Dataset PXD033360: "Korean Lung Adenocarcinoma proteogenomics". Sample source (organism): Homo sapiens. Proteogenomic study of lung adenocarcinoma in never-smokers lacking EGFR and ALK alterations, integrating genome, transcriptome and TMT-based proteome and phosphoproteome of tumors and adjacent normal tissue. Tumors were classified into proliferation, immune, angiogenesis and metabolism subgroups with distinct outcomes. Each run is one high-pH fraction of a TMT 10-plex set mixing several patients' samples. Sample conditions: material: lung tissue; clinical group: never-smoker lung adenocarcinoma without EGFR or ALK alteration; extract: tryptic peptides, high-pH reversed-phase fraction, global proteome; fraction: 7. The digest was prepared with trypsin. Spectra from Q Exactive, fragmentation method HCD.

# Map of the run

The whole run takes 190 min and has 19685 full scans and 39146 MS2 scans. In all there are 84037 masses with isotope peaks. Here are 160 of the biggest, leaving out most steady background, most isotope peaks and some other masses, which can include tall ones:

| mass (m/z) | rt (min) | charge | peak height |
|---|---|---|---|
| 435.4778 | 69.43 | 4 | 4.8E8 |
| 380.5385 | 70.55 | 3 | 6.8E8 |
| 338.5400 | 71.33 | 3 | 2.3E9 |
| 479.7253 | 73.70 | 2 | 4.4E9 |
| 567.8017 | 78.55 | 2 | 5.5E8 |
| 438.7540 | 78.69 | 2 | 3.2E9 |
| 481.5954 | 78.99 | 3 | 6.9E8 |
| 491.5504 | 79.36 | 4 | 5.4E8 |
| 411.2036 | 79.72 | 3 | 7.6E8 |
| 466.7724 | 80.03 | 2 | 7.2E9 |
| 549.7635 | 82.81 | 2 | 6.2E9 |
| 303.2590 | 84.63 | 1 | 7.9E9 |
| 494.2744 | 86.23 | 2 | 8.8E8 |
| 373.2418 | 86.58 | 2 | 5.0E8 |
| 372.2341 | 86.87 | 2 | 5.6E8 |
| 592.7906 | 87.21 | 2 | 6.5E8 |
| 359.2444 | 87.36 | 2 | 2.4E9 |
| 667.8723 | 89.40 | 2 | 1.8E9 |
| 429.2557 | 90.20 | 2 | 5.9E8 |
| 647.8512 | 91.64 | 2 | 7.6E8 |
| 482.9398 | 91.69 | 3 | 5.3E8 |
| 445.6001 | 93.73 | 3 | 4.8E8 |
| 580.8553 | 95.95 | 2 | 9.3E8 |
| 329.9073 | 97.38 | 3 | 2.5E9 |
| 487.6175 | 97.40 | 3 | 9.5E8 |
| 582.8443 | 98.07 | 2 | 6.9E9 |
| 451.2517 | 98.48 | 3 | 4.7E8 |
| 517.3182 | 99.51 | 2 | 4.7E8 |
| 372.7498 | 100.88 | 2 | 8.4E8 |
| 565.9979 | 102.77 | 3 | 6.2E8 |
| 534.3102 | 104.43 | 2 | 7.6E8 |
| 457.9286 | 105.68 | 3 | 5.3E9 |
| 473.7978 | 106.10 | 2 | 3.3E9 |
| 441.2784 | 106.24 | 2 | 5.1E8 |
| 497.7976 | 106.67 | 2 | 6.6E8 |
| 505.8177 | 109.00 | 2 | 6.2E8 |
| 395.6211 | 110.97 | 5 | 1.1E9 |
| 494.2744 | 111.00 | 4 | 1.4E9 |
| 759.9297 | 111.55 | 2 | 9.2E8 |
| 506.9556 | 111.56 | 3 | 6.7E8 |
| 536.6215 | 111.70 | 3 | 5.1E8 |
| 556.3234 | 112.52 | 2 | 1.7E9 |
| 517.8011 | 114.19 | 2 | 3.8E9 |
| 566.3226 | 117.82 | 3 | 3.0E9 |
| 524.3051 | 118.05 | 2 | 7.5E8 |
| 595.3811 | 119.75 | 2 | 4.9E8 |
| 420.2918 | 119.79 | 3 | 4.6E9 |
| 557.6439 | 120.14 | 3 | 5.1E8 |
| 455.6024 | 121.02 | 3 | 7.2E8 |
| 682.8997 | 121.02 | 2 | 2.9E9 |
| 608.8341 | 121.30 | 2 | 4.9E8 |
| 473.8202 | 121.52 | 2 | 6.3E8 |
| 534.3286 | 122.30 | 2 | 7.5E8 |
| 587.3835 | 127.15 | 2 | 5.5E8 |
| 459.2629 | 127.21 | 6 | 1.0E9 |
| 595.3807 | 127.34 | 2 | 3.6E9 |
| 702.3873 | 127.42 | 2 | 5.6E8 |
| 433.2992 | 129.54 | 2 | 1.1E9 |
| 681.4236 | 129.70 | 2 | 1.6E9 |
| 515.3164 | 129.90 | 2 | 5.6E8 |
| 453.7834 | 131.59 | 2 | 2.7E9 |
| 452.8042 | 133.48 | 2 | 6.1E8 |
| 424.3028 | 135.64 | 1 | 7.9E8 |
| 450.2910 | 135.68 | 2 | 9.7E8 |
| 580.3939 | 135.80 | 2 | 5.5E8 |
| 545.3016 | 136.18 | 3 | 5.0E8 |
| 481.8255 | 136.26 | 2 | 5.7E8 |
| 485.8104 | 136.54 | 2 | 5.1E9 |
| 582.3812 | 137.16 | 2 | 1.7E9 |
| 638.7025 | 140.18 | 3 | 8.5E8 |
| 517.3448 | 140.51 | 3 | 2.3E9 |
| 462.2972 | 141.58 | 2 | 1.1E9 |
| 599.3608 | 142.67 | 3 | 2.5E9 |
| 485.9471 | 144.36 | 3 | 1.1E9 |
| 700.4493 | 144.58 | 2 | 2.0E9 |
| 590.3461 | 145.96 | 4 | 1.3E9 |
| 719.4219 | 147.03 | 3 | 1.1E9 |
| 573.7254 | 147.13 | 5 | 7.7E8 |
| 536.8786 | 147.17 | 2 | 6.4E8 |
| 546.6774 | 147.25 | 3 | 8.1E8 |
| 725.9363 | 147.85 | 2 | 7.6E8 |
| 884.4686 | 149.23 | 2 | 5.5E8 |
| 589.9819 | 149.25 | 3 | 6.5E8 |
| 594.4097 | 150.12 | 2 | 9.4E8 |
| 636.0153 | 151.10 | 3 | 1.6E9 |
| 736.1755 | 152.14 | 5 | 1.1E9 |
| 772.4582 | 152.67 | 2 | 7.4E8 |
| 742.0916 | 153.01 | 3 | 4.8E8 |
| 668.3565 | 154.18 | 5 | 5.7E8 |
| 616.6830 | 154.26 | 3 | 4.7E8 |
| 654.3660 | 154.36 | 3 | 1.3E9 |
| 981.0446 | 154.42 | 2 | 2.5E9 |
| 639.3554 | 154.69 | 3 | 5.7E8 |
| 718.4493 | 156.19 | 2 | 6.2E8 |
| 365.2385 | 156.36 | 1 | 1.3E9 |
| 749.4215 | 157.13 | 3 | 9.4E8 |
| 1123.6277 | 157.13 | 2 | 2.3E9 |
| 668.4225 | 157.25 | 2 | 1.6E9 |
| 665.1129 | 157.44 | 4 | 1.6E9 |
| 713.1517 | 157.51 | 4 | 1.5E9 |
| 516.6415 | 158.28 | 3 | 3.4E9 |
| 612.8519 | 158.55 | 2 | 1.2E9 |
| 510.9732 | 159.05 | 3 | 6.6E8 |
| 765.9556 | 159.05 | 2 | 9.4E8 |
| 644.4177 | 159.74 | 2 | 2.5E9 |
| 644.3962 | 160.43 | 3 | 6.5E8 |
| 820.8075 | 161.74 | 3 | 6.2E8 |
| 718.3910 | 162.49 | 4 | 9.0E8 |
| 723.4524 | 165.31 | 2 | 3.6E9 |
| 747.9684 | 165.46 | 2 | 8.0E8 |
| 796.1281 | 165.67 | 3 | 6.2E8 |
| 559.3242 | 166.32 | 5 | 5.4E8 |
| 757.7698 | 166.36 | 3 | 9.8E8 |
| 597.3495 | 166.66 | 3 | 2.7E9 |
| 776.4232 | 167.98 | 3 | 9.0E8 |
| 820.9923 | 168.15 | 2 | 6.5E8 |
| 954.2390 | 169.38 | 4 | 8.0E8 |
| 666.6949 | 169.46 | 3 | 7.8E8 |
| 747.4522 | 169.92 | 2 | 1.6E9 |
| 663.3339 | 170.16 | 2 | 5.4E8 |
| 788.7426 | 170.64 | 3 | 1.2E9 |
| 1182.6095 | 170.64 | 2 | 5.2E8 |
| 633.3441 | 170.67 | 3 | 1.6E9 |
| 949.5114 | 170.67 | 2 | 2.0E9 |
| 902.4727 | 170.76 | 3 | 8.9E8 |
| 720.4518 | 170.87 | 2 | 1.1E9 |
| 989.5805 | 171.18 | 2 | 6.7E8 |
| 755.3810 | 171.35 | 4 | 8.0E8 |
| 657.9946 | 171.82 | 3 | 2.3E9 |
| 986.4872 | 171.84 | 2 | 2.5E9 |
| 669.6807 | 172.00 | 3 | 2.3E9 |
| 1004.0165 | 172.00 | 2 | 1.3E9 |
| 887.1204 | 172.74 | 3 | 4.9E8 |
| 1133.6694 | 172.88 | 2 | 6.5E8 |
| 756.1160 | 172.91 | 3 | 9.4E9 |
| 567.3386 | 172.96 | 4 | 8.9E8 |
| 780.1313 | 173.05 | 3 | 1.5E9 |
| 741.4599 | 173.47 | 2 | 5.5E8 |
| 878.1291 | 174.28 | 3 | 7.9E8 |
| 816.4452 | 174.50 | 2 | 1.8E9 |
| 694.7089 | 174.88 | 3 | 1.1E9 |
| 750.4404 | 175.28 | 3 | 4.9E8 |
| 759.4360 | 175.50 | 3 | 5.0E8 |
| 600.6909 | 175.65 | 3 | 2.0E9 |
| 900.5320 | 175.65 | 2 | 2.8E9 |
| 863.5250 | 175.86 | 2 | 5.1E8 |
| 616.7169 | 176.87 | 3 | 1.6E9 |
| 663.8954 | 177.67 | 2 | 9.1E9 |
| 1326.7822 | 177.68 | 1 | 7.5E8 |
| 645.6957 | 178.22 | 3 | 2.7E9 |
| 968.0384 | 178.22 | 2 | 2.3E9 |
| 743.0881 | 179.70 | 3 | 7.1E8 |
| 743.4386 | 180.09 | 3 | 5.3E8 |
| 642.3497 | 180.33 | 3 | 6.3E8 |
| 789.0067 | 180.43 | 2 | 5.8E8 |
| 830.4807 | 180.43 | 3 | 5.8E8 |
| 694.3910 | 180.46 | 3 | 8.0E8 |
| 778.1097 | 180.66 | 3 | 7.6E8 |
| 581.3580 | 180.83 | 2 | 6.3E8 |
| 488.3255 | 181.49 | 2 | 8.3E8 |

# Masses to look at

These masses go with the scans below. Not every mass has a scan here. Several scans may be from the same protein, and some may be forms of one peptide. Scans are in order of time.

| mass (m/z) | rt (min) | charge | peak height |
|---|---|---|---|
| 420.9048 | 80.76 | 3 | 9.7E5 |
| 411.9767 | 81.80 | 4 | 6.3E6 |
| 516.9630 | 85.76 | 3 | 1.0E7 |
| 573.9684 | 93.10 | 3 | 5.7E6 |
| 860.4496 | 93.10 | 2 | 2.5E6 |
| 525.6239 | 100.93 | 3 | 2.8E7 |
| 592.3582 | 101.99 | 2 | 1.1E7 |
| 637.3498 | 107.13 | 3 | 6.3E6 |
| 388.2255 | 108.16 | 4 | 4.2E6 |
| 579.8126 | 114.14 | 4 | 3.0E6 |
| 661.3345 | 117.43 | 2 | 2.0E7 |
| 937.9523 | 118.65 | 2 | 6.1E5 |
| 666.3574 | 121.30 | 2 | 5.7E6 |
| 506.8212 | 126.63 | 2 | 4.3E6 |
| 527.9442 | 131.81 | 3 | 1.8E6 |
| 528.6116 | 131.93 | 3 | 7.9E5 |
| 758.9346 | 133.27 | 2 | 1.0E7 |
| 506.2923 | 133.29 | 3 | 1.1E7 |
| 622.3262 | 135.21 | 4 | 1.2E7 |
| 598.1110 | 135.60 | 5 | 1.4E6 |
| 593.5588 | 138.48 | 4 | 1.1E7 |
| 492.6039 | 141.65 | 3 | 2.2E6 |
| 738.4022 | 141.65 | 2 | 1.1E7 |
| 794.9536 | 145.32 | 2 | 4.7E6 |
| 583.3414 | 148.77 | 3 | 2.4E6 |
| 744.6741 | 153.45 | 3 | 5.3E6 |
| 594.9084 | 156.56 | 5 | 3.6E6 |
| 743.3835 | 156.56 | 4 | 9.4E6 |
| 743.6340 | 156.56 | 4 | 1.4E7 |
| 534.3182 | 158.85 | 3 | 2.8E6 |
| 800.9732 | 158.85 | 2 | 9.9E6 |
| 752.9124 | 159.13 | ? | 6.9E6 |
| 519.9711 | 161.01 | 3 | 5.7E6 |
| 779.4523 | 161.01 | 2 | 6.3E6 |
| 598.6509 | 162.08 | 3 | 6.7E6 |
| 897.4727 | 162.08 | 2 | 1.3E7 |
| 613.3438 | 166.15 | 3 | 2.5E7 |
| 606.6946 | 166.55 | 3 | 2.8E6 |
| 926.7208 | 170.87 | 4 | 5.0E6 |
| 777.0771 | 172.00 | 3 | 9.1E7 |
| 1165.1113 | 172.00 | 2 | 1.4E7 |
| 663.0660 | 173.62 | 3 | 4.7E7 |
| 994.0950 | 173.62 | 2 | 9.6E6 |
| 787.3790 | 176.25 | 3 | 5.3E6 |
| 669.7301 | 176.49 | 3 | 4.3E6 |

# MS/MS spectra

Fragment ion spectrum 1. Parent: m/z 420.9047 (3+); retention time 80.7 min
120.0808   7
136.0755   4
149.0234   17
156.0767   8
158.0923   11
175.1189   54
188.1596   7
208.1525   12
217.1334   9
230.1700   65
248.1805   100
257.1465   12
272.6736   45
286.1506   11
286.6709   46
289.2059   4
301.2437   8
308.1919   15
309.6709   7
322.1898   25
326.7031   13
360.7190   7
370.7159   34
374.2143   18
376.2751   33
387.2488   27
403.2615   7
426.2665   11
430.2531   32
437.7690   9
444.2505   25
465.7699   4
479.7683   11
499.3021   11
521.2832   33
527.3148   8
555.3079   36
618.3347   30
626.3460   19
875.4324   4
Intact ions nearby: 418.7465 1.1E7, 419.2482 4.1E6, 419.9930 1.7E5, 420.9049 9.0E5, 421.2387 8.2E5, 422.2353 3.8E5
Possible sequences:
1. [TMT6plex]-RGEAPFAQR 99%
Fragment annotation: imm. F 120.0808, y1-NH3 158.0923, y1 175.1189, tag ion 230.1700, y2-NH3 286.1506, b3(2+) 286.6709, y5(2+) 309.6709, b4(2+) 322.1898, b5(2+) 370.7159, y3 374.2143, b2-NH3 426.2665, b6(2+) 444.2505, b7(2+) 479.7683, y4 521.2832, b3-NH3 555.3079, y5 618.3347, b4-NH3 626.3460, y8 875.4324

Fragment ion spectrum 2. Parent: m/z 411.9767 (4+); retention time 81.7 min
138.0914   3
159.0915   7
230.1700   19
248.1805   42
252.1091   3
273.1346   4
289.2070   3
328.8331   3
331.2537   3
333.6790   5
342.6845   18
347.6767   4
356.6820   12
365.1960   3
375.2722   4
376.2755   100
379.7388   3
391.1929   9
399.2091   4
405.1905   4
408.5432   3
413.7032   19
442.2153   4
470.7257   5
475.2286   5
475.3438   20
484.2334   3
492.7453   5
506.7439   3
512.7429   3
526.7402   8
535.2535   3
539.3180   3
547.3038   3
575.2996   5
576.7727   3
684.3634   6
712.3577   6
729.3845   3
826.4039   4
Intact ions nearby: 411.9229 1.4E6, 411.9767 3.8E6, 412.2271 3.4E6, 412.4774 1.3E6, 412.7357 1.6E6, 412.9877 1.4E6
Possible sequences:
1. [TMT6plex]-GGSGSHNWGTVK[TMT6plex] 99%
Fragment annotation: imm. W 159.0915, tag ion 230.1700, HN internal 252.1091, b6-H2O(2+) 347.6767, b6(2+) 356.6820, y1 376.2755, b7-NH3(2+) 405.1905, b7(2+) 413.7032, y2 475.3438, b8(2+) 506.7439, b9-NH3(2+) 526.7402, b9(2+) 535.2535, a5 547.3038, b5 575.2996, b10-H2O(2+) 576.7727, a6 684.3634, b6 712.3577, b7 826.4039

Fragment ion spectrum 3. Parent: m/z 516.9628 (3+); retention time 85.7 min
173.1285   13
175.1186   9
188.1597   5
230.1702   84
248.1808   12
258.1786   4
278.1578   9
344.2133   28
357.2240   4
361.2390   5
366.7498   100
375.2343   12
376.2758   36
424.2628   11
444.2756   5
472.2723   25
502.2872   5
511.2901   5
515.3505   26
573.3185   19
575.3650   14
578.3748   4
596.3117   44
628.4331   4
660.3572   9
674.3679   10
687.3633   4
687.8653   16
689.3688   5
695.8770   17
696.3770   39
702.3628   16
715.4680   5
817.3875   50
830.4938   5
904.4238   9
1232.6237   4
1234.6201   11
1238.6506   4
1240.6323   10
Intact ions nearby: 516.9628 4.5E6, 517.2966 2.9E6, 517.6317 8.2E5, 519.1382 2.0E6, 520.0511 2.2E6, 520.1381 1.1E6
Possible sequences:
1. [TMT6plex]-NQTEDSLRK[TMT6plex] 99%
Fragment annotation: tag ion 230.1702, y2-NH3(2+) 258.1786, b1 344.2133, SLR internal 357.2240, y4(2+) 366.7498, y1 376.2758, y5(2+) 424.2628, a2 444.2756, b2 472.2723, prec-NH3(3+) 511.2901, y2-NH3 515.3505, b3 573.3185, y3-NH3 628.4331, a4 674.3679, b4 702.3628, y4-NH3 715.4680, b5 817.3875, y5-NH3 830.4938, b6 904.4238

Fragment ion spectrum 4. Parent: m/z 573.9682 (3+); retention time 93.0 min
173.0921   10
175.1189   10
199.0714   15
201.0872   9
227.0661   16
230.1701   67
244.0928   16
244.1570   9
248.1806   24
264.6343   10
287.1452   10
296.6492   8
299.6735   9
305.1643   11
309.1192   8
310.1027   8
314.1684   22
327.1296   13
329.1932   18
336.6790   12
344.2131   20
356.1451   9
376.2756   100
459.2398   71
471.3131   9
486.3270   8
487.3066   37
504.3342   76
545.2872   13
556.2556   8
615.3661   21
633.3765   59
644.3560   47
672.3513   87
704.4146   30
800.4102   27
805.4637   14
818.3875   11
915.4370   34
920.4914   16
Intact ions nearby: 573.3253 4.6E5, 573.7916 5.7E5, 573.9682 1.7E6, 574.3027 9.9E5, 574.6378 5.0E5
Possible sequences:
1. [TMT6plex]-NDNVQDTAEQK[TMT6plex] 99%
Fragment annotation: TA internal 173.0921, AE internal 201.0872, tag ion 230.1701, QD internal 244.0928, y2-NH3(2+) 244.1570, b1 344.2131, y1 376.2756, b2 459.2398, y2-H2O 486.3270, y2-NH3 487.3066, y2 504.3342, a3 545.2872, b3-NH3 556.2556, y3-H2O 615.3661, y3 633.3765, a4 644.3560, b4 672.3513, y4 704.4146, b5 800.4102, y5 805.4637, b6 915.4370, y6 920.4914

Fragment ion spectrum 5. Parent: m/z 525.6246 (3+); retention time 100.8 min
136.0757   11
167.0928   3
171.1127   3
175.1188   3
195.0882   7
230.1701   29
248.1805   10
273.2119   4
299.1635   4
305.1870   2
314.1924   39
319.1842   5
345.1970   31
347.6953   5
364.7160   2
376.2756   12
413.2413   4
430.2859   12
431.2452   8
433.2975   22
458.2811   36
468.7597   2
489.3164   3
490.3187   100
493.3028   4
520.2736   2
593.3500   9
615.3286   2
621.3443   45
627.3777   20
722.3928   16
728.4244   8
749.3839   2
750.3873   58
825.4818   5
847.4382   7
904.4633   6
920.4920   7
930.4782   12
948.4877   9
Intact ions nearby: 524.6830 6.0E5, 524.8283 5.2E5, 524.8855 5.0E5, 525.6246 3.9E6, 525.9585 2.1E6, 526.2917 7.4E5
Possible sequences:
1. [TMT6plex]-DLYEPTHGGK[TMT6plex] 99%
Fragment annotation: imm. Y 136.0757, HG-CO internal 167.0928, HG internal 195.0882, tag ion 230.1701, y4(2+) 314.1924, b1 345.1970, y5(2+) 364.7160, y1 376.2756, y6(2+) 413.2413, a2 430.2859, y2 433.2975, b2 458.2811, y7-H2O(2+) 468.7597, y3 490.3187, a3 593.3500, b3 621.3443, y4 627.3777, a4 722.3928, y5 728.4244, b4 750.3873, y6 825.4818, b5 847.4382, a6 920.4920, b6-H2O 930.4782, b6 948.4877

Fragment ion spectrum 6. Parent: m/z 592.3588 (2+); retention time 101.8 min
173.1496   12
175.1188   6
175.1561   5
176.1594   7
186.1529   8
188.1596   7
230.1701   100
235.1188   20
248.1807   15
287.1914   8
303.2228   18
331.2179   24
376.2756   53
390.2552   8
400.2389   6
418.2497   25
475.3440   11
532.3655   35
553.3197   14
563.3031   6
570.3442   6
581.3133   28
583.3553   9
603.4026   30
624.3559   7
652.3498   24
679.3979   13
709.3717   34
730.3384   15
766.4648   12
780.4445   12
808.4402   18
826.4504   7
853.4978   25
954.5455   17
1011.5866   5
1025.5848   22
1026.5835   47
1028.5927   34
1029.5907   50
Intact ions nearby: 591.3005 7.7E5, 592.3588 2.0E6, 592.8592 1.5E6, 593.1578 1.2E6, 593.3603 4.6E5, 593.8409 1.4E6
Possible sequences:
1. [TMT6plex]-TSYAGVK[TMT6plex] 99%
Fragment annotation: tag ion 230.1701, a1 303.2228, b1 331.2179, y1 376.2756, a2 390.2552, b2-H2O 400.2389, b2 418.2497, y2 475.3440, y3 532.3655, a3 553.3197, b3-H2O 563.3031, b3 581.3133, prec-H2O(2+) 583.3553, y4 603.4026, a4 624.3559, b4 652.3498, b5 709.3717, y5 766.4648, a6 780.4445, b6 808.4402, y6 853.4978

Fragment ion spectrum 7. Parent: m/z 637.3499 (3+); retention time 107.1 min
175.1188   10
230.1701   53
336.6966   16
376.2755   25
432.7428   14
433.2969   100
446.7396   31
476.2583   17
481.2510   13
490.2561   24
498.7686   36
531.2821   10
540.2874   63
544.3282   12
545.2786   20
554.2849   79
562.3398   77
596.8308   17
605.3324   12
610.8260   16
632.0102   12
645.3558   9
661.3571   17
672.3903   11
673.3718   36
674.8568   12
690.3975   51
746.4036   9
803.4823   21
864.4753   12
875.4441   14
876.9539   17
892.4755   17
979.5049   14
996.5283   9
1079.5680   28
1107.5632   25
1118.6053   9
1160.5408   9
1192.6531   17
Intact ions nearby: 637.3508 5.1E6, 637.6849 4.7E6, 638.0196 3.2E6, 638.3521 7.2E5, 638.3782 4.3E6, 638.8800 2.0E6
Possible sequences:
1. [TMT6plex]-REFTESQLQEGK[TMT6plex] 99%
Fragment annotation: tag ion 230.1701, y4-H2O(2+) 336.6966, y1 376.2755, y2 433.2969, b5(2+) 446.7396, b6-H2O(2+) 481.2510, b6(2+) 490.2561, y3-H2O 544.3282, b7-H2O(2+) 545.2786, b7(2+) 554.2849, y3 562.3398, b8(2+) 610.8260, b3-NH3 645.3558, y4-H2O 672.3903, y4-NH3 673.3718, b9(2+) 674.8568, y4 690.3975, b4-NH3 746.4036, y5 803.4823, a5 864.4753, b5-NH3 875.4441, b5 892.4755, b6 979.5049, a7 1079.5680, b7 1107.5632

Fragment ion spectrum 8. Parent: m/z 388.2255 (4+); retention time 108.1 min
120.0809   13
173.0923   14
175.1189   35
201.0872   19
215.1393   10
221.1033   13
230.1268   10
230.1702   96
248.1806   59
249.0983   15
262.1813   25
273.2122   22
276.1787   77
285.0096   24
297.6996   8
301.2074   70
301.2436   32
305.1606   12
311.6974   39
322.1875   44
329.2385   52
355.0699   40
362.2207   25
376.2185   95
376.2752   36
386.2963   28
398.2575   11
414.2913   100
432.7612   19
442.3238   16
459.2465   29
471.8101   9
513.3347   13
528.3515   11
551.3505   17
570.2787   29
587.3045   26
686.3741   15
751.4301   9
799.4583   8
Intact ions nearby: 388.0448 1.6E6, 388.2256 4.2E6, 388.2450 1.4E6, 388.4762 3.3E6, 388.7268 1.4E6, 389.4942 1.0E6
Possible sequences:
1. [TMT6plex]-ALHAELVQHFR 99%
Fragment annotation: imm. F 120.0809, AE-CO internal 173.0923, y1 175.1189, AE internal 201.0872, y3(2+) 230.1268, tag ion 230.1702, a1 273.2122, b3(2+) 276.1787, b1 301.2074, y2-NH3 305.1606, b4(2+) 311.6974, y2 322.1875, b5(2+) 376.2185, a2 386.2963, b2 414.2913, b6(2+) 432.7612, y3 459.2465, b3 551.3505, y4-NH3 570.2787, y4 587.3045, y5 686.3741, b5 751.4301, y6 799.4583

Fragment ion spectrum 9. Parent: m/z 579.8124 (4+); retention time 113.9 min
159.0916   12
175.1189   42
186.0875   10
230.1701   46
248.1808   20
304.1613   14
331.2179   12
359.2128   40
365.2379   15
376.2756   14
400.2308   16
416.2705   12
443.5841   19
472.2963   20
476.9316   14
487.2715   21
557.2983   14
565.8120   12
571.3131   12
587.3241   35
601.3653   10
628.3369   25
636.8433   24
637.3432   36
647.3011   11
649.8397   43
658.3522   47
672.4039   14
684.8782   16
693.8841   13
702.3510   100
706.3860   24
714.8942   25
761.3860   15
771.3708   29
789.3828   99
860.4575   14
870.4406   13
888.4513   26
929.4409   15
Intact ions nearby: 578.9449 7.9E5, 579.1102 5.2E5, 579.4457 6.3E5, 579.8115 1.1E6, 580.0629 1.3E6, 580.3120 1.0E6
Possible sequences:
1. [TMT6plex]-EIDDSVLGQTGPYRRPQR 99%
Fragment annotation: y1 175.1189, GQ internal 186.0875, tag ion 230.1701, a1 331.2179, b1 359.2128, y3 400.2308, b2 472.2963, y12(3+) 476.9316, y9-NH3(2+) 557.2983, y9(2+) 565.8120, b3 587.3241, y11-NH3(2+) 649.8397, y11(2+) 658.3522, b4 702.3510, y12-NH3(2+) 706.3860, y12(2+) 714.8942, a5 761.3860, b5-H2O 771.3708, b5 789.3828, a6 860.4575, b6-H2O 870.4406, b6 888.4513

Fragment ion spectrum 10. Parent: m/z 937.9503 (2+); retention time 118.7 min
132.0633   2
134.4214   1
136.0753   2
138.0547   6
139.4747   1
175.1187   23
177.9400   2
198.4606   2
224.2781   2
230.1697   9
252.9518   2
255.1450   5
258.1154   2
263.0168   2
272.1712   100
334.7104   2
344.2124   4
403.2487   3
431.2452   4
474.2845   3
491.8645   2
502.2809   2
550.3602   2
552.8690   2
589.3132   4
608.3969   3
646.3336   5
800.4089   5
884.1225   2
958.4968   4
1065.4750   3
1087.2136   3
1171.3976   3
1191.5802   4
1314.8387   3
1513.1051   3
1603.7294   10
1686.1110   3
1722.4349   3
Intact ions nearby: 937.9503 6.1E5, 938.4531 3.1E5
Possible sequences:
1. [TMT6plex]-NSASGPGWYGANPDPR 99%
Fragment annotation: imm. Y 136.0753, y1 175.1187, tag ion 230.1697, y2-NH3 255.1450, y2 272.1712, b1 344.2124, a2 403.2487, b2 431.2452, a3 474.2845, b3 502.2809, b4 589.3132, b5 646.3336, b7 800.4089, b14 1603.7294

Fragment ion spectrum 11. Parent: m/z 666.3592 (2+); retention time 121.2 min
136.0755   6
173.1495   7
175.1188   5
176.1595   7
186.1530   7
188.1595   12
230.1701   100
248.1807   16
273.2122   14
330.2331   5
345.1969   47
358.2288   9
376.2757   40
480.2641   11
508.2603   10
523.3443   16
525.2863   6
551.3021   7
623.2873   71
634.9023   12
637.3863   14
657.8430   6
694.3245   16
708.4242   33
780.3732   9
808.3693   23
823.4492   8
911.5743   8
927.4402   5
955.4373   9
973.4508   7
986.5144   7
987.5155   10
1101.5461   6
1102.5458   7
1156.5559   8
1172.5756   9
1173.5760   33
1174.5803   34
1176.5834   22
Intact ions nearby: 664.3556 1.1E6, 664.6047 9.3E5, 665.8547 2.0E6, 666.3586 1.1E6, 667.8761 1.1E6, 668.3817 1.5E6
Possible sequences: none found

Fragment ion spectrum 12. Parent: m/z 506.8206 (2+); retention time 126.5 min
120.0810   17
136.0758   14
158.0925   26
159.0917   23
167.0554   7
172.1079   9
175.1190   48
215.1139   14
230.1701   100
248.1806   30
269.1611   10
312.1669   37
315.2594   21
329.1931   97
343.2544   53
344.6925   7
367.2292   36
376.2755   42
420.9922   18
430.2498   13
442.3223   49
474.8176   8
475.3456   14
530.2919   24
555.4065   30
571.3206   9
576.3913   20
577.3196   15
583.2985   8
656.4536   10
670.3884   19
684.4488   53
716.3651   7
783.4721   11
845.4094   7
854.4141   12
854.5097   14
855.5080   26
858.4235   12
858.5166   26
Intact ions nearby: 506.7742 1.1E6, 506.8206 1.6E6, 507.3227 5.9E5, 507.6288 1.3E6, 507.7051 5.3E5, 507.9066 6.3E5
Possible sequences:
1. [TMT6plex]-LVLEPGR 98%
Fragment annotation: y1-NH3 158.0925, y1 175.1190, y2-NH3 215.1139, tag ion 230.1701, y3-NH3 312.1669, a1 315.2594, y3 329.1931, b1 343.2544, b2 442.3223, b3 555.4065, y5 571.3206, a4 656.4536, y6 670.3884, b4 684.4488

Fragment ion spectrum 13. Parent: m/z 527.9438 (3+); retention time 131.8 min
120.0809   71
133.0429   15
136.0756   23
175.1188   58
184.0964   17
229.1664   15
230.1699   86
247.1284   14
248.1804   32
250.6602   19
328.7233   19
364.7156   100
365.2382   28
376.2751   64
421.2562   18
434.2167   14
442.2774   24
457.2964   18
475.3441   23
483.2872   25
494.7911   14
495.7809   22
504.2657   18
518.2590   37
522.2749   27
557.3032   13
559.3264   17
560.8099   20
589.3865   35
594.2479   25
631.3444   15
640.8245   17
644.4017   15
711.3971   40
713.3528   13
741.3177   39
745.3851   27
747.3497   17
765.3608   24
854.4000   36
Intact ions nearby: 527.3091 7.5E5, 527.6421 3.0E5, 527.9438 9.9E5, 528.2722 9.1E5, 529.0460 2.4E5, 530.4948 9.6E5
Possible sequences:
1. [TMT6plex]-NRLDIFC[Carbamidomethyl]C[Carbamidomethyl]VR 99%
Fragment annotation: imm. F 120.0809, imm. C(cam) 133.0429, y1 175.1188, tag ion 230.1699, b2(2+) 250.6602, b4(2+) 364.7156, b5(2+) 421.2562, y3 434.2167, b2-NH3 483.2872, b6(2+) 494.7911, y4 594.2479, b4-NH3 711.3971, y5 741.3177, y6 854.4000

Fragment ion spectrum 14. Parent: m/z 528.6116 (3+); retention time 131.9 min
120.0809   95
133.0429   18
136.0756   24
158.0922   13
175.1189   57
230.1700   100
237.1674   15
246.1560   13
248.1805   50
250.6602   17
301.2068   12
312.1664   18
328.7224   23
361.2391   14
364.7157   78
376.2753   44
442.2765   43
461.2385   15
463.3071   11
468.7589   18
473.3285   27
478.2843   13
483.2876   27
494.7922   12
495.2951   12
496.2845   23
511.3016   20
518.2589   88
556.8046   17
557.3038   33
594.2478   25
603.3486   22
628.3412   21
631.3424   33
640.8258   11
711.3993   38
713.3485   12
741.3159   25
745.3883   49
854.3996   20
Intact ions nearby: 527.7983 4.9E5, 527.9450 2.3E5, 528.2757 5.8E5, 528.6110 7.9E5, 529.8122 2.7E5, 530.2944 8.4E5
Possible sequences:
1. [TMT6plex]-NRLDIFC[Carbamidomethyl]C[Carbamidomethyl]VR as its M+2 isotope 99%
Fragment annotation: imm. F 120.0809, imm. C(cam) 133.0429, y1-NH3 158.0922, y1 175.1189, tag ion 230.1700, b2(2+) 250.6602, b4(2+) 364.7157, b2-NH3 483.2876, b6(2+) 494.7922, b6(2+) isotope 495.2951, y4 594.2478, b4-NH3 711.3993, y5 741.3159, y6 854.3996

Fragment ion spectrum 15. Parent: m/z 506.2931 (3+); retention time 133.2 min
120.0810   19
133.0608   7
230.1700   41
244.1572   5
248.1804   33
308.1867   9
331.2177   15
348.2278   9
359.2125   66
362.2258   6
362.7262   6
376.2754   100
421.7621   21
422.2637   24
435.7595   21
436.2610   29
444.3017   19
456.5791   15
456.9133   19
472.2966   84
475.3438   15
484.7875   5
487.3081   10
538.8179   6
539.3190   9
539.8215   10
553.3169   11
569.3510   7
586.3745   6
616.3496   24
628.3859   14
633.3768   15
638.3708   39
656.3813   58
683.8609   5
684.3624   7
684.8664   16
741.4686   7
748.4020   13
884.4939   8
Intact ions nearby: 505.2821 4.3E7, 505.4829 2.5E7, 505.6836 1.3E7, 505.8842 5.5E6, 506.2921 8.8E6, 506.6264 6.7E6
Possible sequences:
1. [TMT6plex]-EIPSLDQEK[TMT6plex] 99%
Fragment annotation: tag ion 230.1700, y2-H2O(2+) 244.1572, y3-H2O(2+) 308.1867, a1 331.2177, b1 359.2125, y1 376.2754, a2 444.3017, b2 472.2966, y2-H2O 487.3081, b3 569.3510, y3-NH3 616.3496, a4 628.3859, y3 633.3768, b4-H2O 638.3708, b4 656.3813, y4 748.4020, b6 884.4939

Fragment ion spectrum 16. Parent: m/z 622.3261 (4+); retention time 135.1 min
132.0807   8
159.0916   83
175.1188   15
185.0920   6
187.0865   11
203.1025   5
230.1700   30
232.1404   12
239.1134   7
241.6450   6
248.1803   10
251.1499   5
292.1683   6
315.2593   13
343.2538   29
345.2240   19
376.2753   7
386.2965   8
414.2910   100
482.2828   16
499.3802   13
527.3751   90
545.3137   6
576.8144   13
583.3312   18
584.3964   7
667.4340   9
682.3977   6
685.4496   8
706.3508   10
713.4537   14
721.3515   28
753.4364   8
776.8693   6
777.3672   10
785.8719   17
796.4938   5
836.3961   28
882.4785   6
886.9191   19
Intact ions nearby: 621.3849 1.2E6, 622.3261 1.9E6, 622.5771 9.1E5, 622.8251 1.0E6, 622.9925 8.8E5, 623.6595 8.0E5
Possible sequences:
1. [TMT6plex]-IAIWTTEC[Carbamidomethyl]ENREAVTHIGR as its M+1 isotope 99%
Fragment annotation: imm. W 159.0916, y1 175.1188, TT-H2O internal 185.0920, TT internal 203.1025, tag ion 230.1700, y2 232.1404, TH internal 239.1134, y4(2+) 241.6450, HI internal 251.1499, y5(2+) 292.1683, a1 315.2593, b1 343.2538, y3 345.2240, a2 386.2965, b2 414.2910, y4 482.2828, a3 499.3802, b3 527.3751, y10(2+) 576.8144, y5 583.3312, y6 682.3977, b4 713.4537, y12(2+) 721.3515, y7 753.4364, y13-H2O(2+) 776.8693, y13-H2O(2+) isotope 777.3672, y13(2+) 785.8719, b5-H2O 796.4938, y14(2+) 836.3961, y8 882.4785, y15(2+) 886.9191

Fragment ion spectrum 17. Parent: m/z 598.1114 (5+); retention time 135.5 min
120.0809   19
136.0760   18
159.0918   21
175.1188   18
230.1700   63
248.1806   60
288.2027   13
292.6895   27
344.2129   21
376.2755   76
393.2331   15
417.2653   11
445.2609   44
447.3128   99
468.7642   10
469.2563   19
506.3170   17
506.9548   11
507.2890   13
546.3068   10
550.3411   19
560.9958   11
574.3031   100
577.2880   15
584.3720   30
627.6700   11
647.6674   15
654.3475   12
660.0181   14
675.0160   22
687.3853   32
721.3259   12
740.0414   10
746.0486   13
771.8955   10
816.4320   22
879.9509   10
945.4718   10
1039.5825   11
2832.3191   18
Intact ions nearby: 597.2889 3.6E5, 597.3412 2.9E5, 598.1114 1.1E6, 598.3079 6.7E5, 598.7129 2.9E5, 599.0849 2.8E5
Possible sequences:
1. [TMT6plex]-NTELEEWLRQEM[Oxidation]EVQNQHAK[TMT6plex] 90%
Fragment annotation: imm. W 159.0918, tag ion 230.1700, y3(2+) 292.6895, b1 344.2129, y1 376.2755, a2 417.2653, b2 445.2609, y2 447.3128, y6-NH3(2+) 469.2563, a3 546.3068, b3 574.3031, y3 584.3720, b4 687.3853, b5 816.4320, b6 945.4718

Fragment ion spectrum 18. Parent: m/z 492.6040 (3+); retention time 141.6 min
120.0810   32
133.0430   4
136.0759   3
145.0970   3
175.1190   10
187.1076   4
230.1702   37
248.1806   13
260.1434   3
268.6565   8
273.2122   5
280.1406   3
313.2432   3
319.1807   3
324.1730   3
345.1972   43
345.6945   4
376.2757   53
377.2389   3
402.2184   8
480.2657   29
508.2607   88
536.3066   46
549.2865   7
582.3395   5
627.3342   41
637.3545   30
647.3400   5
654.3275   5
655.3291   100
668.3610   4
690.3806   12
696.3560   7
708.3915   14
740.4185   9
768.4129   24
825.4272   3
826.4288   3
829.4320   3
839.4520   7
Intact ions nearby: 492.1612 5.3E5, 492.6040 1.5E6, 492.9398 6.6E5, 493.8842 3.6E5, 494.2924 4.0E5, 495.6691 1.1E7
Possible sequences:
1. [TMT6plex]-DYFIATC[Carbamidomethyl]K[TMT6plex] 99%
Fragment annotation: imm. F 120.0810, imm. C(cam) 133.0430, imm. Y 136.0759, tag ion 230.1702, y2-NH3(2+) 260.1434, y2(2+) 268.6565, y3(2+) 319.1807, b1 345.1972, y4-H2O(2+) 345.6945, y1 376.2757, a2 480.2657, b2 508.2607, y2 536.3066, a3 627.3342, y3 637.3545, b3 655.3291, y4-H2O 690.3806, y4 708.3915, a4 740.4185, b4 768.4129, b5 839.4520

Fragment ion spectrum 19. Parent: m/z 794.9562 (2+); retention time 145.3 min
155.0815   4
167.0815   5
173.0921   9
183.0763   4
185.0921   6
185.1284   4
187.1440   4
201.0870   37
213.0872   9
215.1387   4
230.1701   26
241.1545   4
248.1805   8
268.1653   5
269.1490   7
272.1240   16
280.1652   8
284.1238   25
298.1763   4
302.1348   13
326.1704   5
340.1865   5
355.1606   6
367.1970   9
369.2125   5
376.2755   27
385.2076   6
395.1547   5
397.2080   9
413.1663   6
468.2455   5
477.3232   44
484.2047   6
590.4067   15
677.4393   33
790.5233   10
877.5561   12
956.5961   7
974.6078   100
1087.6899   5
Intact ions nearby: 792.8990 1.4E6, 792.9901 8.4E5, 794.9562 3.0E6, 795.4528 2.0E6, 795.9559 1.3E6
Possible sequences:
1. AEAETLPSLSITK[TMT6plex] 99%
Fragment annotation: PS-H2O internal 167.0815, a2 173.0921, b2-H2O 183.0763, PS internal 185.0921, TL-CO internal 187.1440, b2 201.0870, TL internal 215.1387, tag ion 230.1701, b3 272.1240, LPS-H2O internal 280.1652, AET-H2O internal 284.1238, LPS internal 298.1763, AET internal 302.1348, y1 376.2755, PSLS internal 385.2076, y2 477.3232, b5-H2O 484.2047, y3 590.4067, y4 677.4393, y5 790.5233, y6 877.5561, y7-H2O 956.5961, y7 974.6078, y8 1087.6899

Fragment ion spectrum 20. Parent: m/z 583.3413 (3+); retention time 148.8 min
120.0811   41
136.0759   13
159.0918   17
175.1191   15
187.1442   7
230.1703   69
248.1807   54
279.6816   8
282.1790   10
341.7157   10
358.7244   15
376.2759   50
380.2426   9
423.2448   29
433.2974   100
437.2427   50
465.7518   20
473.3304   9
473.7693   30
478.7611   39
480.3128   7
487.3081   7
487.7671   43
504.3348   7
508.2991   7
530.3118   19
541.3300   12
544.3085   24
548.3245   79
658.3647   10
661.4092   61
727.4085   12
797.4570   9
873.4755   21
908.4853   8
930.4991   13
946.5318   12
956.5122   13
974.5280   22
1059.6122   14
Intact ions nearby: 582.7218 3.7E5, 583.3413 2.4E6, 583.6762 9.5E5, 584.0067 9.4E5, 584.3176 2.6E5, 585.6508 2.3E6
Possible sequences:
1. [TMT6plex]-RATWETILDGK[TMT6plex] 99%
Fragment annotation: imm. W 159.0918, tag ion 230.1703, b3(2+) 279.6816, y1 376.2759, y2 433.2974, b5(2+) 437.2427, b6-H2O(2+) 478.7611, b6(2+) 487.7671, y3-H2O 530.3118, b3-NH3 541.3300, b7(2+) 544.3085, y3 548.3245, b9(2+) 658.3647, y4 661.4092, b4-NH3 727.4085, b5 873.4755, a6 946.5318, b6-H2O 956.5122, b6 974.5280

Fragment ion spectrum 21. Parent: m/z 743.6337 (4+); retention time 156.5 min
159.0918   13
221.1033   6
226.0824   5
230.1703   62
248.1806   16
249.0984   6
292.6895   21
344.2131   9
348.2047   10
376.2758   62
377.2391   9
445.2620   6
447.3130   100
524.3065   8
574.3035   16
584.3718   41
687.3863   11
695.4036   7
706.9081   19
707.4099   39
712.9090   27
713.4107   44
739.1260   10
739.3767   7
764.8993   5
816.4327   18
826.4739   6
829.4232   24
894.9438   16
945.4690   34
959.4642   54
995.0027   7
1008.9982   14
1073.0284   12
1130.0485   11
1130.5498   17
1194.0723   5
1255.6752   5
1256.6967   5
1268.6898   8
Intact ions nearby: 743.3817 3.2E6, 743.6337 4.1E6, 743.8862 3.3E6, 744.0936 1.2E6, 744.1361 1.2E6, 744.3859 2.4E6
Possible sequences:
1. [TMT6plex]-NTELEEWLRQEMEVQNQHAK[TMT6plex] as its M+1 isotope 99%
Fragment annotation: imm. W 159.0918, tag ion 230.1703, y3(2+) 292.6895, b1 344.2131, y4-NH3(2+) 348.2047, y1 376.2758, b2 445.2620, y2 447.3130, b3 574.3035, y3 584.3718, b4 687.3863, y4-NH3 695.4036, prec-NH3(4+) 739.1260, prec-NH3(4+) isotope 739.3767, b10(2+) 764.8993, b5 816.4327, y5 826.4739, b11(2+) 829.4232, b12(2+) 894.9438, b6 945.4690, b13(2+) 959.4642, b14(2+) 1008.9982, b15(2+) 1073.0284, b16(2+) 1130.0485, b16(2+) isotope 1130.5498, b17(2+) 1194.0723

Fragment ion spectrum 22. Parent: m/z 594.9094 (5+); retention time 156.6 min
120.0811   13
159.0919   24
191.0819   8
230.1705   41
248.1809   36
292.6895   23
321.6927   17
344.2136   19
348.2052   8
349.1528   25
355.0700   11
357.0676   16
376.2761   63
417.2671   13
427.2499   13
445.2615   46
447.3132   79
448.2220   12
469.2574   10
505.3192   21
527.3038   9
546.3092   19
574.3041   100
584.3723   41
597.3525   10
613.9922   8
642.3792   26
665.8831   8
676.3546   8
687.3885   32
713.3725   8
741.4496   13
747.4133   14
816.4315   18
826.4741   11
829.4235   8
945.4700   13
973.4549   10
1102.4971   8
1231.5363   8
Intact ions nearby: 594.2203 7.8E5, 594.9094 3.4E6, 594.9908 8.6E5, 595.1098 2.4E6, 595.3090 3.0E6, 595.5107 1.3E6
Relative to scan 17, this peptide measures about 16.01 Da lighter. Recurring here: that scan's b3, b4, b5, b6, y1, y2, y3 and y3(2+).
Possible sequences:
1. [TMT6plex]-NTELEEWLRQEMEVQNQHAK[TMT6plex] 99%
Fragment annotation: imm. W 159.0919, tag ion 230.1705, y3(2+) 292.6895, b1 344.2136, y4-NH3(2+) 348.2052, y1 376.2761, a2 417.2671, b2-H2O 427.2499, b2 445.2615, y2 447.3132, y6-NH3(2+) 469.2574, y7(2+) 527.3038, a3 546.3092, b3 574.3041, y3 584.3723, y13(3+) 613.9922, b4 687.3885, b5 816.4315, y5 826.4741, b11(2+) 829.4235, b6 945.4700

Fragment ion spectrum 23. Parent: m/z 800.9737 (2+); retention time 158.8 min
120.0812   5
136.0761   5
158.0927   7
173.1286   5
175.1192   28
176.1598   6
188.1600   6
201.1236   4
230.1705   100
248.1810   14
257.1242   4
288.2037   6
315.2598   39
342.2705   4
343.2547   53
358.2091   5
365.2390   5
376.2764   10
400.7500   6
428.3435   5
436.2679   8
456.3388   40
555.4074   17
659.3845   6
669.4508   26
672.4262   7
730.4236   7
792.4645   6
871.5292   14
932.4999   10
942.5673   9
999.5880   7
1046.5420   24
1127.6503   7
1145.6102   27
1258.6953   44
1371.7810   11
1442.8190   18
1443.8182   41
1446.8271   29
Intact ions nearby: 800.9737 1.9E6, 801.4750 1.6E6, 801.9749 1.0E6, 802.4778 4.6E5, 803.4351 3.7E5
Possible sequences:
1. [TMT6plex]-ILVNMAAGQVSIR 99%
Fragment annotation: y1-NH3 158.0927, SI-CO internal 173.1286, y1 175.1192, SI internal 201.1236, tag ion 230.1705, AGQ internal 257.1242, y2 288.2037, a1 315.2598, b1 343.2547, y3-NH3 358.2091, a2 428.3435, b2 456.3388, b3 555.4074, y6 659.3845, b4 669.4508, y7 730.4236, prec-NH3(2+) 792.4645, b6 871.5292, y9 932.4999, b7 942.5673, b8 999.5880, y10 1046.5420, b9 1127.6503, y11 1145.6102, y12 1258.6953

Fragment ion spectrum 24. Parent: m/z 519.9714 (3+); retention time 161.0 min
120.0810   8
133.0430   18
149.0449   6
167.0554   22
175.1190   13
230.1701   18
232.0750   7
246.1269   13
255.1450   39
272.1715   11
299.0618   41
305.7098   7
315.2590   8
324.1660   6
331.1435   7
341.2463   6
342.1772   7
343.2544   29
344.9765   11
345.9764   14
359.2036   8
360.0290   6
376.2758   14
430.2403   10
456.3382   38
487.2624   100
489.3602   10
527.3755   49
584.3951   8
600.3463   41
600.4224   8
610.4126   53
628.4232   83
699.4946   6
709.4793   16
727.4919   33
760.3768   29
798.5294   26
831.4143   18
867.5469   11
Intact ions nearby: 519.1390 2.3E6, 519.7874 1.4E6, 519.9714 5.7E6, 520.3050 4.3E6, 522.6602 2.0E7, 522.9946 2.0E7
Possible sequences:
1. [TMT6plex]-LLATVAC[Carbamidomethyl]LGASPR 99%
Fragment annotation: imm. C(cam) 133.0430, y1 175.1190, tag ion 230.1701, AC[Carbamidomethyl] internal 232.0750, y2-NH3 255.1450, y2 272.1715, a1 315.2590, VAC[Carbamidomethyl] internal 331.1435, y3-NH3 342.1772, b1 343.2544, y3 359.2036, y4 430.2403, b2 456.3382, y5 487.2624, b3 527.3755, y6 600.3463, b4-H2O 610.4126, b4 628.4232, a5 699.4946, b5-H2O 709.4793, b5 727.4919, y7 760.3768, b6 798.5294, y8 831.4143

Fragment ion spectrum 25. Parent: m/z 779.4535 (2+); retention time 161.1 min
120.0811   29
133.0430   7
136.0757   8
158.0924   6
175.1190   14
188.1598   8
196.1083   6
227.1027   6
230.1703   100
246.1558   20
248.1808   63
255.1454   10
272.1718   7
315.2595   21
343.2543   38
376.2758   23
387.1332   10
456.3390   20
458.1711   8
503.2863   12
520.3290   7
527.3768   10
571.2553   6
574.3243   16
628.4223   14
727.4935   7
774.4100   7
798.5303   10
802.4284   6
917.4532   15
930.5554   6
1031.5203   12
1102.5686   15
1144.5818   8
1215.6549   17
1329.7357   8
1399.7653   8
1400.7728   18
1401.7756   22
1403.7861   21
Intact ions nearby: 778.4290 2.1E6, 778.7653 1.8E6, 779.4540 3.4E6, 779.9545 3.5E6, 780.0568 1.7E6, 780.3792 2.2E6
The same neutral mass as scan 24, in a different charge state and at about the same time. Recurring here: scan 24's b1, b2, b3, b4, b5, b6, y1 and y2.
Possible sequences:
1. [TMT6plex]-LLATVAC[Carbamidomethyl]LGASPR 99%
Fragment annotation: imm. C(cam) 133.0430, y1-NH3 158.0924, y1 175.1190, tag ion 230.1703, y2-NH3 255.1454, y2 272.1718, a1 315.2595, b1 343.2543, b2 456.3390, b3 527.3768, b4 628.4223, b5 727.4935, b6 798.5303, y11 1102.5686, y12 1215.6549

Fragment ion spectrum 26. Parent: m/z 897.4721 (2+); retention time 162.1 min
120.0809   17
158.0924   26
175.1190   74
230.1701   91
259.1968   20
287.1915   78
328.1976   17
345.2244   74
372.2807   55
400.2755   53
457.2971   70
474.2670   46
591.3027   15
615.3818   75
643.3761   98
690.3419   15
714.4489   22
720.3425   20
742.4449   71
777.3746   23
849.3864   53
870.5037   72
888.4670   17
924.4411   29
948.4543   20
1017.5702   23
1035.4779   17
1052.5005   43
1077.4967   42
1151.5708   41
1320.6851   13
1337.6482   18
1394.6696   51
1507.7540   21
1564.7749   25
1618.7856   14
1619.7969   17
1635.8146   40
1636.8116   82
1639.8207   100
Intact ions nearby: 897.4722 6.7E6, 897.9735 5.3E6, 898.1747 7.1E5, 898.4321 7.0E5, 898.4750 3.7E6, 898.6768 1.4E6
Possible sequences:
1. [TMT6plex]-GLGWVQFSSEEGLR 99%
Fragment annotation: imm. F 120.0809, y1-NH3 158.0924, y1 175.1190, tag ion 230.1701, a1 259.1968, b1 287.1915, y3-NH3 328.1976, y3 345.2244, a2 372.2807, b2 400.2755, b3 457.2971, y4 474.2670, a4 615.3818, b4 643.3761, y6 690.3419, a5 714.4489, b5 742.4449, y7 777.3746, b6 870.5037, prec-H2O(2+) 888.4670, y8 924.4411, b7 1017.5702, y9-NH3 1035.4779, y9 1052.5005, y10 1151.5708, b10 1320.6851, y11 1337.6482, y12 1394.6696, y13 1507.7540

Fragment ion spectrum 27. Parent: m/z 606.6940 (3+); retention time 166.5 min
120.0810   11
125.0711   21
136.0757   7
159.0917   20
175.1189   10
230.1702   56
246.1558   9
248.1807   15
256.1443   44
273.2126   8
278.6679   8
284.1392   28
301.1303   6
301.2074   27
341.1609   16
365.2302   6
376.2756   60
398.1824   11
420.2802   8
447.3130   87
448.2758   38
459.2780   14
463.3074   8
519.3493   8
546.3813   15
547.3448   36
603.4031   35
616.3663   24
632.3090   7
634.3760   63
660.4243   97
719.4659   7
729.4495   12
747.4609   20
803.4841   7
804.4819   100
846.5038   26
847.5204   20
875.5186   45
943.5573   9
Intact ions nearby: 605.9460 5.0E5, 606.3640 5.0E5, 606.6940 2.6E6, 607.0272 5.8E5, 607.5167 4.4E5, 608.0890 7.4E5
Possible sequences:
1. [TMT6plex]-AFVSLGAPWGGVAK[TMT6plex] 99%
Fragment annotation: imm. F 120.0810, imm. W 159.0917, tag ion 230.1702, PW-CO internal 256.1443, a1 273.2126, PW internal 284.1392, WGG internal 301.1303, b1 301.2074, PWG internal 341.1609, y1 376.2756, PWGG internal 398.1824, a2 420.2802, y2 447.3130, b2 448.2758, a3 519.3493, y3 546.3813, b3 547.3448, y4 603.4031, b4-H2O 616.3663, b4 634.3760, y5 660.4243, a5 719.4659, b5-H2O 729.4495, b5 747.4609, b6 804.4819, y6 846.5038, a7 847.5204, b7 875.5186, y7 943.5573

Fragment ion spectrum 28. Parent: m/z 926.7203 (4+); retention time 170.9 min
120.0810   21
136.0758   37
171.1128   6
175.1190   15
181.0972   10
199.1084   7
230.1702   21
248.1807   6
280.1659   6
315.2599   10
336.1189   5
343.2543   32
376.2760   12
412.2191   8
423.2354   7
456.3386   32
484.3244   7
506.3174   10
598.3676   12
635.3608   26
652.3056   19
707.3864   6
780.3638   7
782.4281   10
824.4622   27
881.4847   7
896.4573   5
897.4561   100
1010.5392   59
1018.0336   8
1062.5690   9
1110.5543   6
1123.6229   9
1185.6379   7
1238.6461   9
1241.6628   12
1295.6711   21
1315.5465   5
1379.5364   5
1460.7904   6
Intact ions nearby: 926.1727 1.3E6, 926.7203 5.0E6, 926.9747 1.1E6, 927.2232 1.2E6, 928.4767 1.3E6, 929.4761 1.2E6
Possible sequences:
1. [TMT6plex]-LYEFDLIDGYFPTVNYTTM[Oxidation]IHTPENPVIR 99%
Fragment annotation: imm. F 120.0810, imm. Y 136.0758, PT-CO internal 171.1128, y1 175.1190, PT-H2O internal 181.0972, PT internal 199.1084, tag ion 230.1702, a1 315.2599, DGY internal 336.1189, b1 343.2543, PTVN internal 412.2191, y4 484.3244, b2 506.3174, y5 598.3676, b3 635.3608, b4 782.4281, y7 824.4622, b5 897.4561, b6 1010.5392, y9 1062.5690, b7 1123.6229, b8 1238.6461, b9 1295.6711, y13-CH4SO 1460.7904

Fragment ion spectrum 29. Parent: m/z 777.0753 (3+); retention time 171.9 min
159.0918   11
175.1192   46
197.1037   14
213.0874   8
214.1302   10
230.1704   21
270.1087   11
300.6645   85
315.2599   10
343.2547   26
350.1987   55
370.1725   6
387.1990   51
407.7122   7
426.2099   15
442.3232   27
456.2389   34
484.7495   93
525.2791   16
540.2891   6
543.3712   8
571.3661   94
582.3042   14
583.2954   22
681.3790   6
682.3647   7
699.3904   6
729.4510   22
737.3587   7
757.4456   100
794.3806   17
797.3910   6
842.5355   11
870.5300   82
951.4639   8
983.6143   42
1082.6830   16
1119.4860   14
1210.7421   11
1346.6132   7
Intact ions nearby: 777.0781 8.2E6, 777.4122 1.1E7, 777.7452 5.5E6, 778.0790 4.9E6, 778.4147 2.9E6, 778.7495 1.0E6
Possible sequences:
1. [TMT6plex]-LVEWIIVQC[Trioxidation]GPDVGRPDR 90%
Fragment annotation: imm. W 159.0918, y1 175.1192, PD internal 213.0874, GR internal 214.1302, tag ion 230.1704, GPD internal 270.1087, y5(2+) 300.6645, a1 315.2599, b1 343.2547, y6(2+) 350.1987, y3-NH3 370.1725, y3 387.1990, y7(2+) 407.7122, GRPD internal 426.2099, b2 442.3232, y8(2+) 456.2389, y9(2+) 484.7495, PDVGR internal 525.2791, a3 543.3712, b3 571.3661, y5-NH3 583.2954, y6-H2O 681.3790, y6-NH3 682.3647, y6 699.3904, a4 729.4510, b4 757.4456, y7-NH3 797.3910, a5 842.5355, b5 870.5300, y9-NH3 951.4639, b6 983.6143, b7 1082.6830, y10 1119.4860, b8 1210.7421, y12 1346.6132

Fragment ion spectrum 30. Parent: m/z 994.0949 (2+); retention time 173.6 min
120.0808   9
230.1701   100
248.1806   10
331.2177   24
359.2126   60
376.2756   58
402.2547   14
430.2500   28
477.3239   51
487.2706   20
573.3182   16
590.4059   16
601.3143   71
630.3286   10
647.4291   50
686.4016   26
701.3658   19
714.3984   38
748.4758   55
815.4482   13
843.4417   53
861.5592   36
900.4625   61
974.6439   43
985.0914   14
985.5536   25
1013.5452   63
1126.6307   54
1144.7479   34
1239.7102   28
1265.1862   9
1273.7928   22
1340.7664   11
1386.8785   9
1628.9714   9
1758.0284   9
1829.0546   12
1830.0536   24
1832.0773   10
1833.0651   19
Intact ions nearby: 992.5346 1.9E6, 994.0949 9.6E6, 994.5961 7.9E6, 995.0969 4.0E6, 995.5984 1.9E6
Possible sequences:
1. [TMT6plex]-EAGNLEGILLTGLTK[TMT6plex] 99%
Fragment annotation: tag ion 230.1701, a1 331.2177, b1 359.2126, y1 376.2756, a2 402.2547, b2 430.2500, y2 477.3239, b3 487.2706, a4 573.3182, y3 590.4059, b4 601.3143, y4 647.4291, a5 686.4016, b5 714.3984, y5 748.4758, a6 815.4482, b6 843.4417, y6 861.5592, b7 900.4625, y7 974.6439, prec-H2O(2+) 985.0914, a8 985.5536, b8 1013.5452, b9 1126.6307, y9 1144.7479, b10 1239.7102, y10 1273.7928, b11 1340.7664, y11 1386.8785, y14 1628.9714

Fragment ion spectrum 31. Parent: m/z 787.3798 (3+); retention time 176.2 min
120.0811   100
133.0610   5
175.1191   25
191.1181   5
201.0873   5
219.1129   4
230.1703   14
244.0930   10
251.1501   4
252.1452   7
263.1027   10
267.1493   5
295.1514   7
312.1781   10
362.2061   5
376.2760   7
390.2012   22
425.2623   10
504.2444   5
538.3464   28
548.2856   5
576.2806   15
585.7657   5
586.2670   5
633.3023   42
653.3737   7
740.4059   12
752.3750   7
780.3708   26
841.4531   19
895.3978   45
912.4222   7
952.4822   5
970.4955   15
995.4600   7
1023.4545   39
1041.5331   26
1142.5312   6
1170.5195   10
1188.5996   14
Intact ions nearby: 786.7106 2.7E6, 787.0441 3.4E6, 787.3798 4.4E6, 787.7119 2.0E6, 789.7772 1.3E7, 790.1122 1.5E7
Possible sequences:
1. [TMT6plex]-C[Carbamidomethyl]WGFDQFFAETSDILHR as its M+2 isotope 99%
Fragment annotation: imm. F 120.0811, y1 175.1191, FA-CO internal 191.1181, AE internal 201.0873, FA internal 219.1129, tag ion 230.1703, DQ internal 244.0930, LH internal 251.1501, FD internal 263.1027, y2-NH3 295.1514, y2 312.1781, a1 362.2061, b1 390.2012, y3 425.2623, y4 538.3464, a2 548.2856, b2 576.2806, b3 633.3023, y5 653.3737, y6 740.4059, a4 752.3750, b4 780.3708, y7 841.4531, b5 895.3978, y8-H2O 952.4822, y8 970.4955, a6 995.4600, b6 1023.4545, y9 1041.5331, a7 1142.5312, b7 1170.5195, y10 1188.5996

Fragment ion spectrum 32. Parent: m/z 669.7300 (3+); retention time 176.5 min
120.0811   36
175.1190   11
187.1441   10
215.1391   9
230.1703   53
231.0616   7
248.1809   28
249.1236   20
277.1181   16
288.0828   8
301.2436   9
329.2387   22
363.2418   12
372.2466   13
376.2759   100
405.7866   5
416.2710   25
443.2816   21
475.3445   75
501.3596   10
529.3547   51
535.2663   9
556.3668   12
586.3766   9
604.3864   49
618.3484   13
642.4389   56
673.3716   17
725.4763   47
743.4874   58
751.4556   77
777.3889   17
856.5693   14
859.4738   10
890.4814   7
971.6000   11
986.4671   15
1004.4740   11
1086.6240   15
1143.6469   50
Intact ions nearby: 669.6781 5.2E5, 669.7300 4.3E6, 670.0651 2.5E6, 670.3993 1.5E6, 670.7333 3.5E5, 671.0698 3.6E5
Possible sequences:
1. [TMT6plex]-VSILTIDDGIFEVK[TMT6plex] 99%
Fragment annotation: imm. F 120.0811, LT-CO internal 187.1441, LT internal 215.1391, tag ion 230.1703, DD internal 231.0616, FE-CO internal 249.1236, FE internal 277.1181, DDG internal 288.0828, a1 301.2436, b1 329.2387, y1 376.2759, b2 416.2710, y2 475.3445, a3 501.3596, b3 529.3547, y3-H2O 586.3766, y3 604.3864, b4 642.4389, b5-H2O 725.4763, b5 743.4874, y4 751.4556, b6 856.5693, b7 971.6000, b8 1086.6240, b9 1143.6469

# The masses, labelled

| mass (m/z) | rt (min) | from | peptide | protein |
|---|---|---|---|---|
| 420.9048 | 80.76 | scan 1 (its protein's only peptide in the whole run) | [TMT6plex]-RGEAPFAQR | COA3 (rests on one peptide) |
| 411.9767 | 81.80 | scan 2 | [TMT6plex]-GGSGSHNWGTVK[TMT6plex] | SERBP1 |
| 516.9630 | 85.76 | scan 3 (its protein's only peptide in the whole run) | [TMT6plex]-NQTEDSLRK[TMT6plex] | SLMAP (rests on one peptide) |
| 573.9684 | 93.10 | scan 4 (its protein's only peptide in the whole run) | [TMT6plex]-NDNVQDTAEQK[TMT6plex] | FAS (rests on one peptide) |
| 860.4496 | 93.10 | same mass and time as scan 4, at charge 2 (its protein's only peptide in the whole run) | [TMT6plex]-NDNVQDTAEQK[TMT6plex] | FAS (rests on one peptide) |
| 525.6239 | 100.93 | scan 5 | [TMT6plex]-DLYEPTHGGK[TMT6plex] | PAPSS2 |
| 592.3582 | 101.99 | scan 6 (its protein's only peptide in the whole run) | [TMT6plex]-TSYAGVK[TMT6plex] | ENTPD1 (rests on one peptide) |
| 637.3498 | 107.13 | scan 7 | [TMT6plex]-REFTESQLQEGK[TMT6plex] | TAGLN |
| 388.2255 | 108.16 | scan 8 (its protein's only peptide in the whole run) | [TMT6plex]-ALHAELVQHFR | SOWAHC (rests on one peptide) |
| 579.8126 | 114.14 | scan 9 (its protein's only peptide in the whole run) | [TMT6plex]-EIDDSVLGQTGPYRRPQR | TIMM44 (rests on one peptide) |
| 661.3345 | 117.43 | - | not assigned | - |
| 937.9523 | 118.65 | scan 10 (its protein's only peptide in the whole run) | [TMT6plex]-NSASGPGWYGANPDPR | NKX2-1 (rests on one peptide) |
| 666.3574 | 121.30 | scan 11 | not assigned | - |
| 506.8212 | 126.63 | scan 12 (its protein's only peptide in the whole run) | [TMT6plex]-LVLEPGR | TBK1 (rests on one peptide) |
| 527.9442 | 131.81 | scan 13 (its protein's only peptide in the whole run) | [TMT6plex]-NRLDIFC[Carbamidomethyl]C[Carbamidomethyl]VR | NPC1 (rests on one peptide) |
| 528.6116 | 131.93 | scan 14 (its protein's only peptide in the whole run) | [TMT6plex]-NRLDIFC[Carbamidomethyl]C[Carbamidomethyl]VR as its M+2 isotope | NPC1 (rests on one peptide) |
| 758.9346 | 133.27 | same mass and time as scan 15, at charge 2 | [TMT6plex]-EIPSLDQEK[TMT6plex] | LTBP1 |
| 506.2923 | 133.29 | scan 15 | [TMT6plex]-EIPSLDQEK[TMT6plex] | LTBP1 |
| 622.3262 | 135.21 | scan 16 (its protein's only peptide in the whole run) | [TMT6plex]-IAIWTTEC[Carbamidomethyl]ENREAVTHIGR as its M+1 isotope | EIF4E (rests on one peptide) |
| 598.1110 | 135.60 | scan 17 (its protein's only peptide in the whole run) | [TMT6plex]-NTELEEWLRQEM[Oxidation]EVQNQHAK[TMT6plex] | NBN (rests on one peptide) |
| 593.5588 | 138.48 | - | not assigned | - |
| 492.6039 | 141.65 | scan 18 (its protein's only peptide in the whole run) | [TMT6plex]-DYFIATC[Carbamidomethyl]K[TMT6plex] | C1R (rests on one peptide) |
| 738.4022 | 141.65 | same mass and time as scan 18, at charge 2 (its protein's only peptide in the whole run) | [TMT6plex]-DYFIATC[Carbamidomethyl]K[TMT6plex] | C1R (rests on one peptide) |
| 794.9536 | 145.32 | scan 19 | AEAETLPSLSITK[TMT6plex] | PAPSS2 |
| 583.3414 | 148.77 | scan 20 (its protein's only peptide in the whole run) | [TMT6plex]-RATWETILDGK[TMT6plex] | SUZ12 (rests on one peptide) |
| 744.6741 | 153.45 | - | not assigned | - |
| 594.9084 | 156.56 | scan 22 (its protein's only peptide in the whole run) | [TMT6plex]-NTELEEWLRQEMEVQNQHAK[TMT6plex] | NBN (rests on one peptide) |
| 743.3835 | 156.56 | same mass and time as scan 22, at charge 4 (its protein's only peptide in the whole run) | [TMT6plex]-NTELEEWLRQEMEVQNQHAK[TMT6plex] | NBN (rests on one peptide) |
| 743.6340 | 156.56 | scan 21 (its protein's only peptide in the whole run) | [TMT6plex]-NTELEEWLRQEMEVQNQHAK[TMT6plex] as its M+1 isotope | NBN (rests on one peptide) |
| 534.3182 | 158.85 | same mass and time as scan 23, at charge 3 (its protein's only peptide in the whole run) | [TMT6plex]-ILVNMAAGQVSIR | OXSM (rests on one peptide) |
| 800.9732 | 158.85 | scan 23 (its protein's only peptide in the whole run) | [TMT6plex]-ILVNMAAGQVSIR | OXSM (rests on one peptide) |
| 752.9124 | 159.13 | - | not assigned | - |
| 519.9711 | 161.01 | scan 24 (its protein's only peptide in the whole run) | [TMT6plex]-LLATVAC[Carbamidomethyl]LGASPR | ZFYVE26 (rests on one peptide) |
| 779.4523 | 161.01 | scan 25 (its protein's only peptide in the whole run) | [TMT6plex]-LLATVAC[Carbamidomethyl]LGASPR | ZFYVE26 (rests on one peptide) |
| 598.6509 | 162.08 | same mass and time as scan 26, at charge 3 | [TMT6plex]-GLGWVQFSSEEGLR | SLIRP |
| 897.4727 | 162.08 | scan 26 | [TMT6plex]-GLGWVQFSSEEGLR | SLIRP |
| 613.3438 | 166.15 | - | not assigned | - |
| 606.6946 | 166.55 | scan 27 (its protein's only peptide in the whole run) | [TMT6plex]-AFVSLGAPWGGVAK[TMT6plex] | PLA2G15 (rests on one peptide) |
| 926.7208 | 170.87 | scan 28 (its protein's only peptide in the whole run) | [TMT6plex]-LYEFDLIDGYFPTVNYTTM[Oxidation]IHTPENPVIR | CYP51A1 (rests on one peptide) |
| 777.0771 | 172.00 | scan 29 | [TMT6plex]-LVEWIIVQC[Trioxidation]GPDVGRPDR | TAGLN |
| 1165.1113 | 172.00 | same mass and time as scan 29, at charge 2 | [TMT6plex]-LVEWIIVQC[Trioxidation]GPDVGRPDR | TAGLN |
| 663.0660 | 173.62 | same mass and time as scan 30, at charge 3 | [TMT6plex]-EAGNLEGILLTGLTK[TMT6plex] | MIOS |
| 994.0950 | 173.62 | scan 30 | [TMT6plex]-EAGNLEGILLTGLTK[TMT6plex] | MIOS |
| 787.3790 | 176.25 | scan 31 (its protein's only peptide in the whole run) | [TMT6plex]-C[Carbamidomethyl]WGFDQFFAETSDILHR as its M+2 isotope | TBK1 (rests on one peptide) |
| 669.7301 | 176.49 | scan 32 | [TMT6plex]-VSILTIDDGIFEVK[TMT6plex] | HSPA1A (or a close relative) |

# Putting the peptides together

- Scans 5 and 19: 2 peptides of Bifunctional 3'-phosphoadenosine 5'-phosphosulfate synthase 2 (PAPSS2, O95340). These scans cover residues 239-251 and 525-534 of its 614 residues.
- Scans 7 and 29: 2 peptides of Transgelin (TAGLN, Q01995). These scans cover residues 30-47 and 161-172 of its 201 residues.
- Scans 12 and 31: 2 peptides of Serine/threonine-protein kinase TBK1 (TBK1, Q9UHD2). These scans cover residues 292-308 and 359-365 of its 729 residues.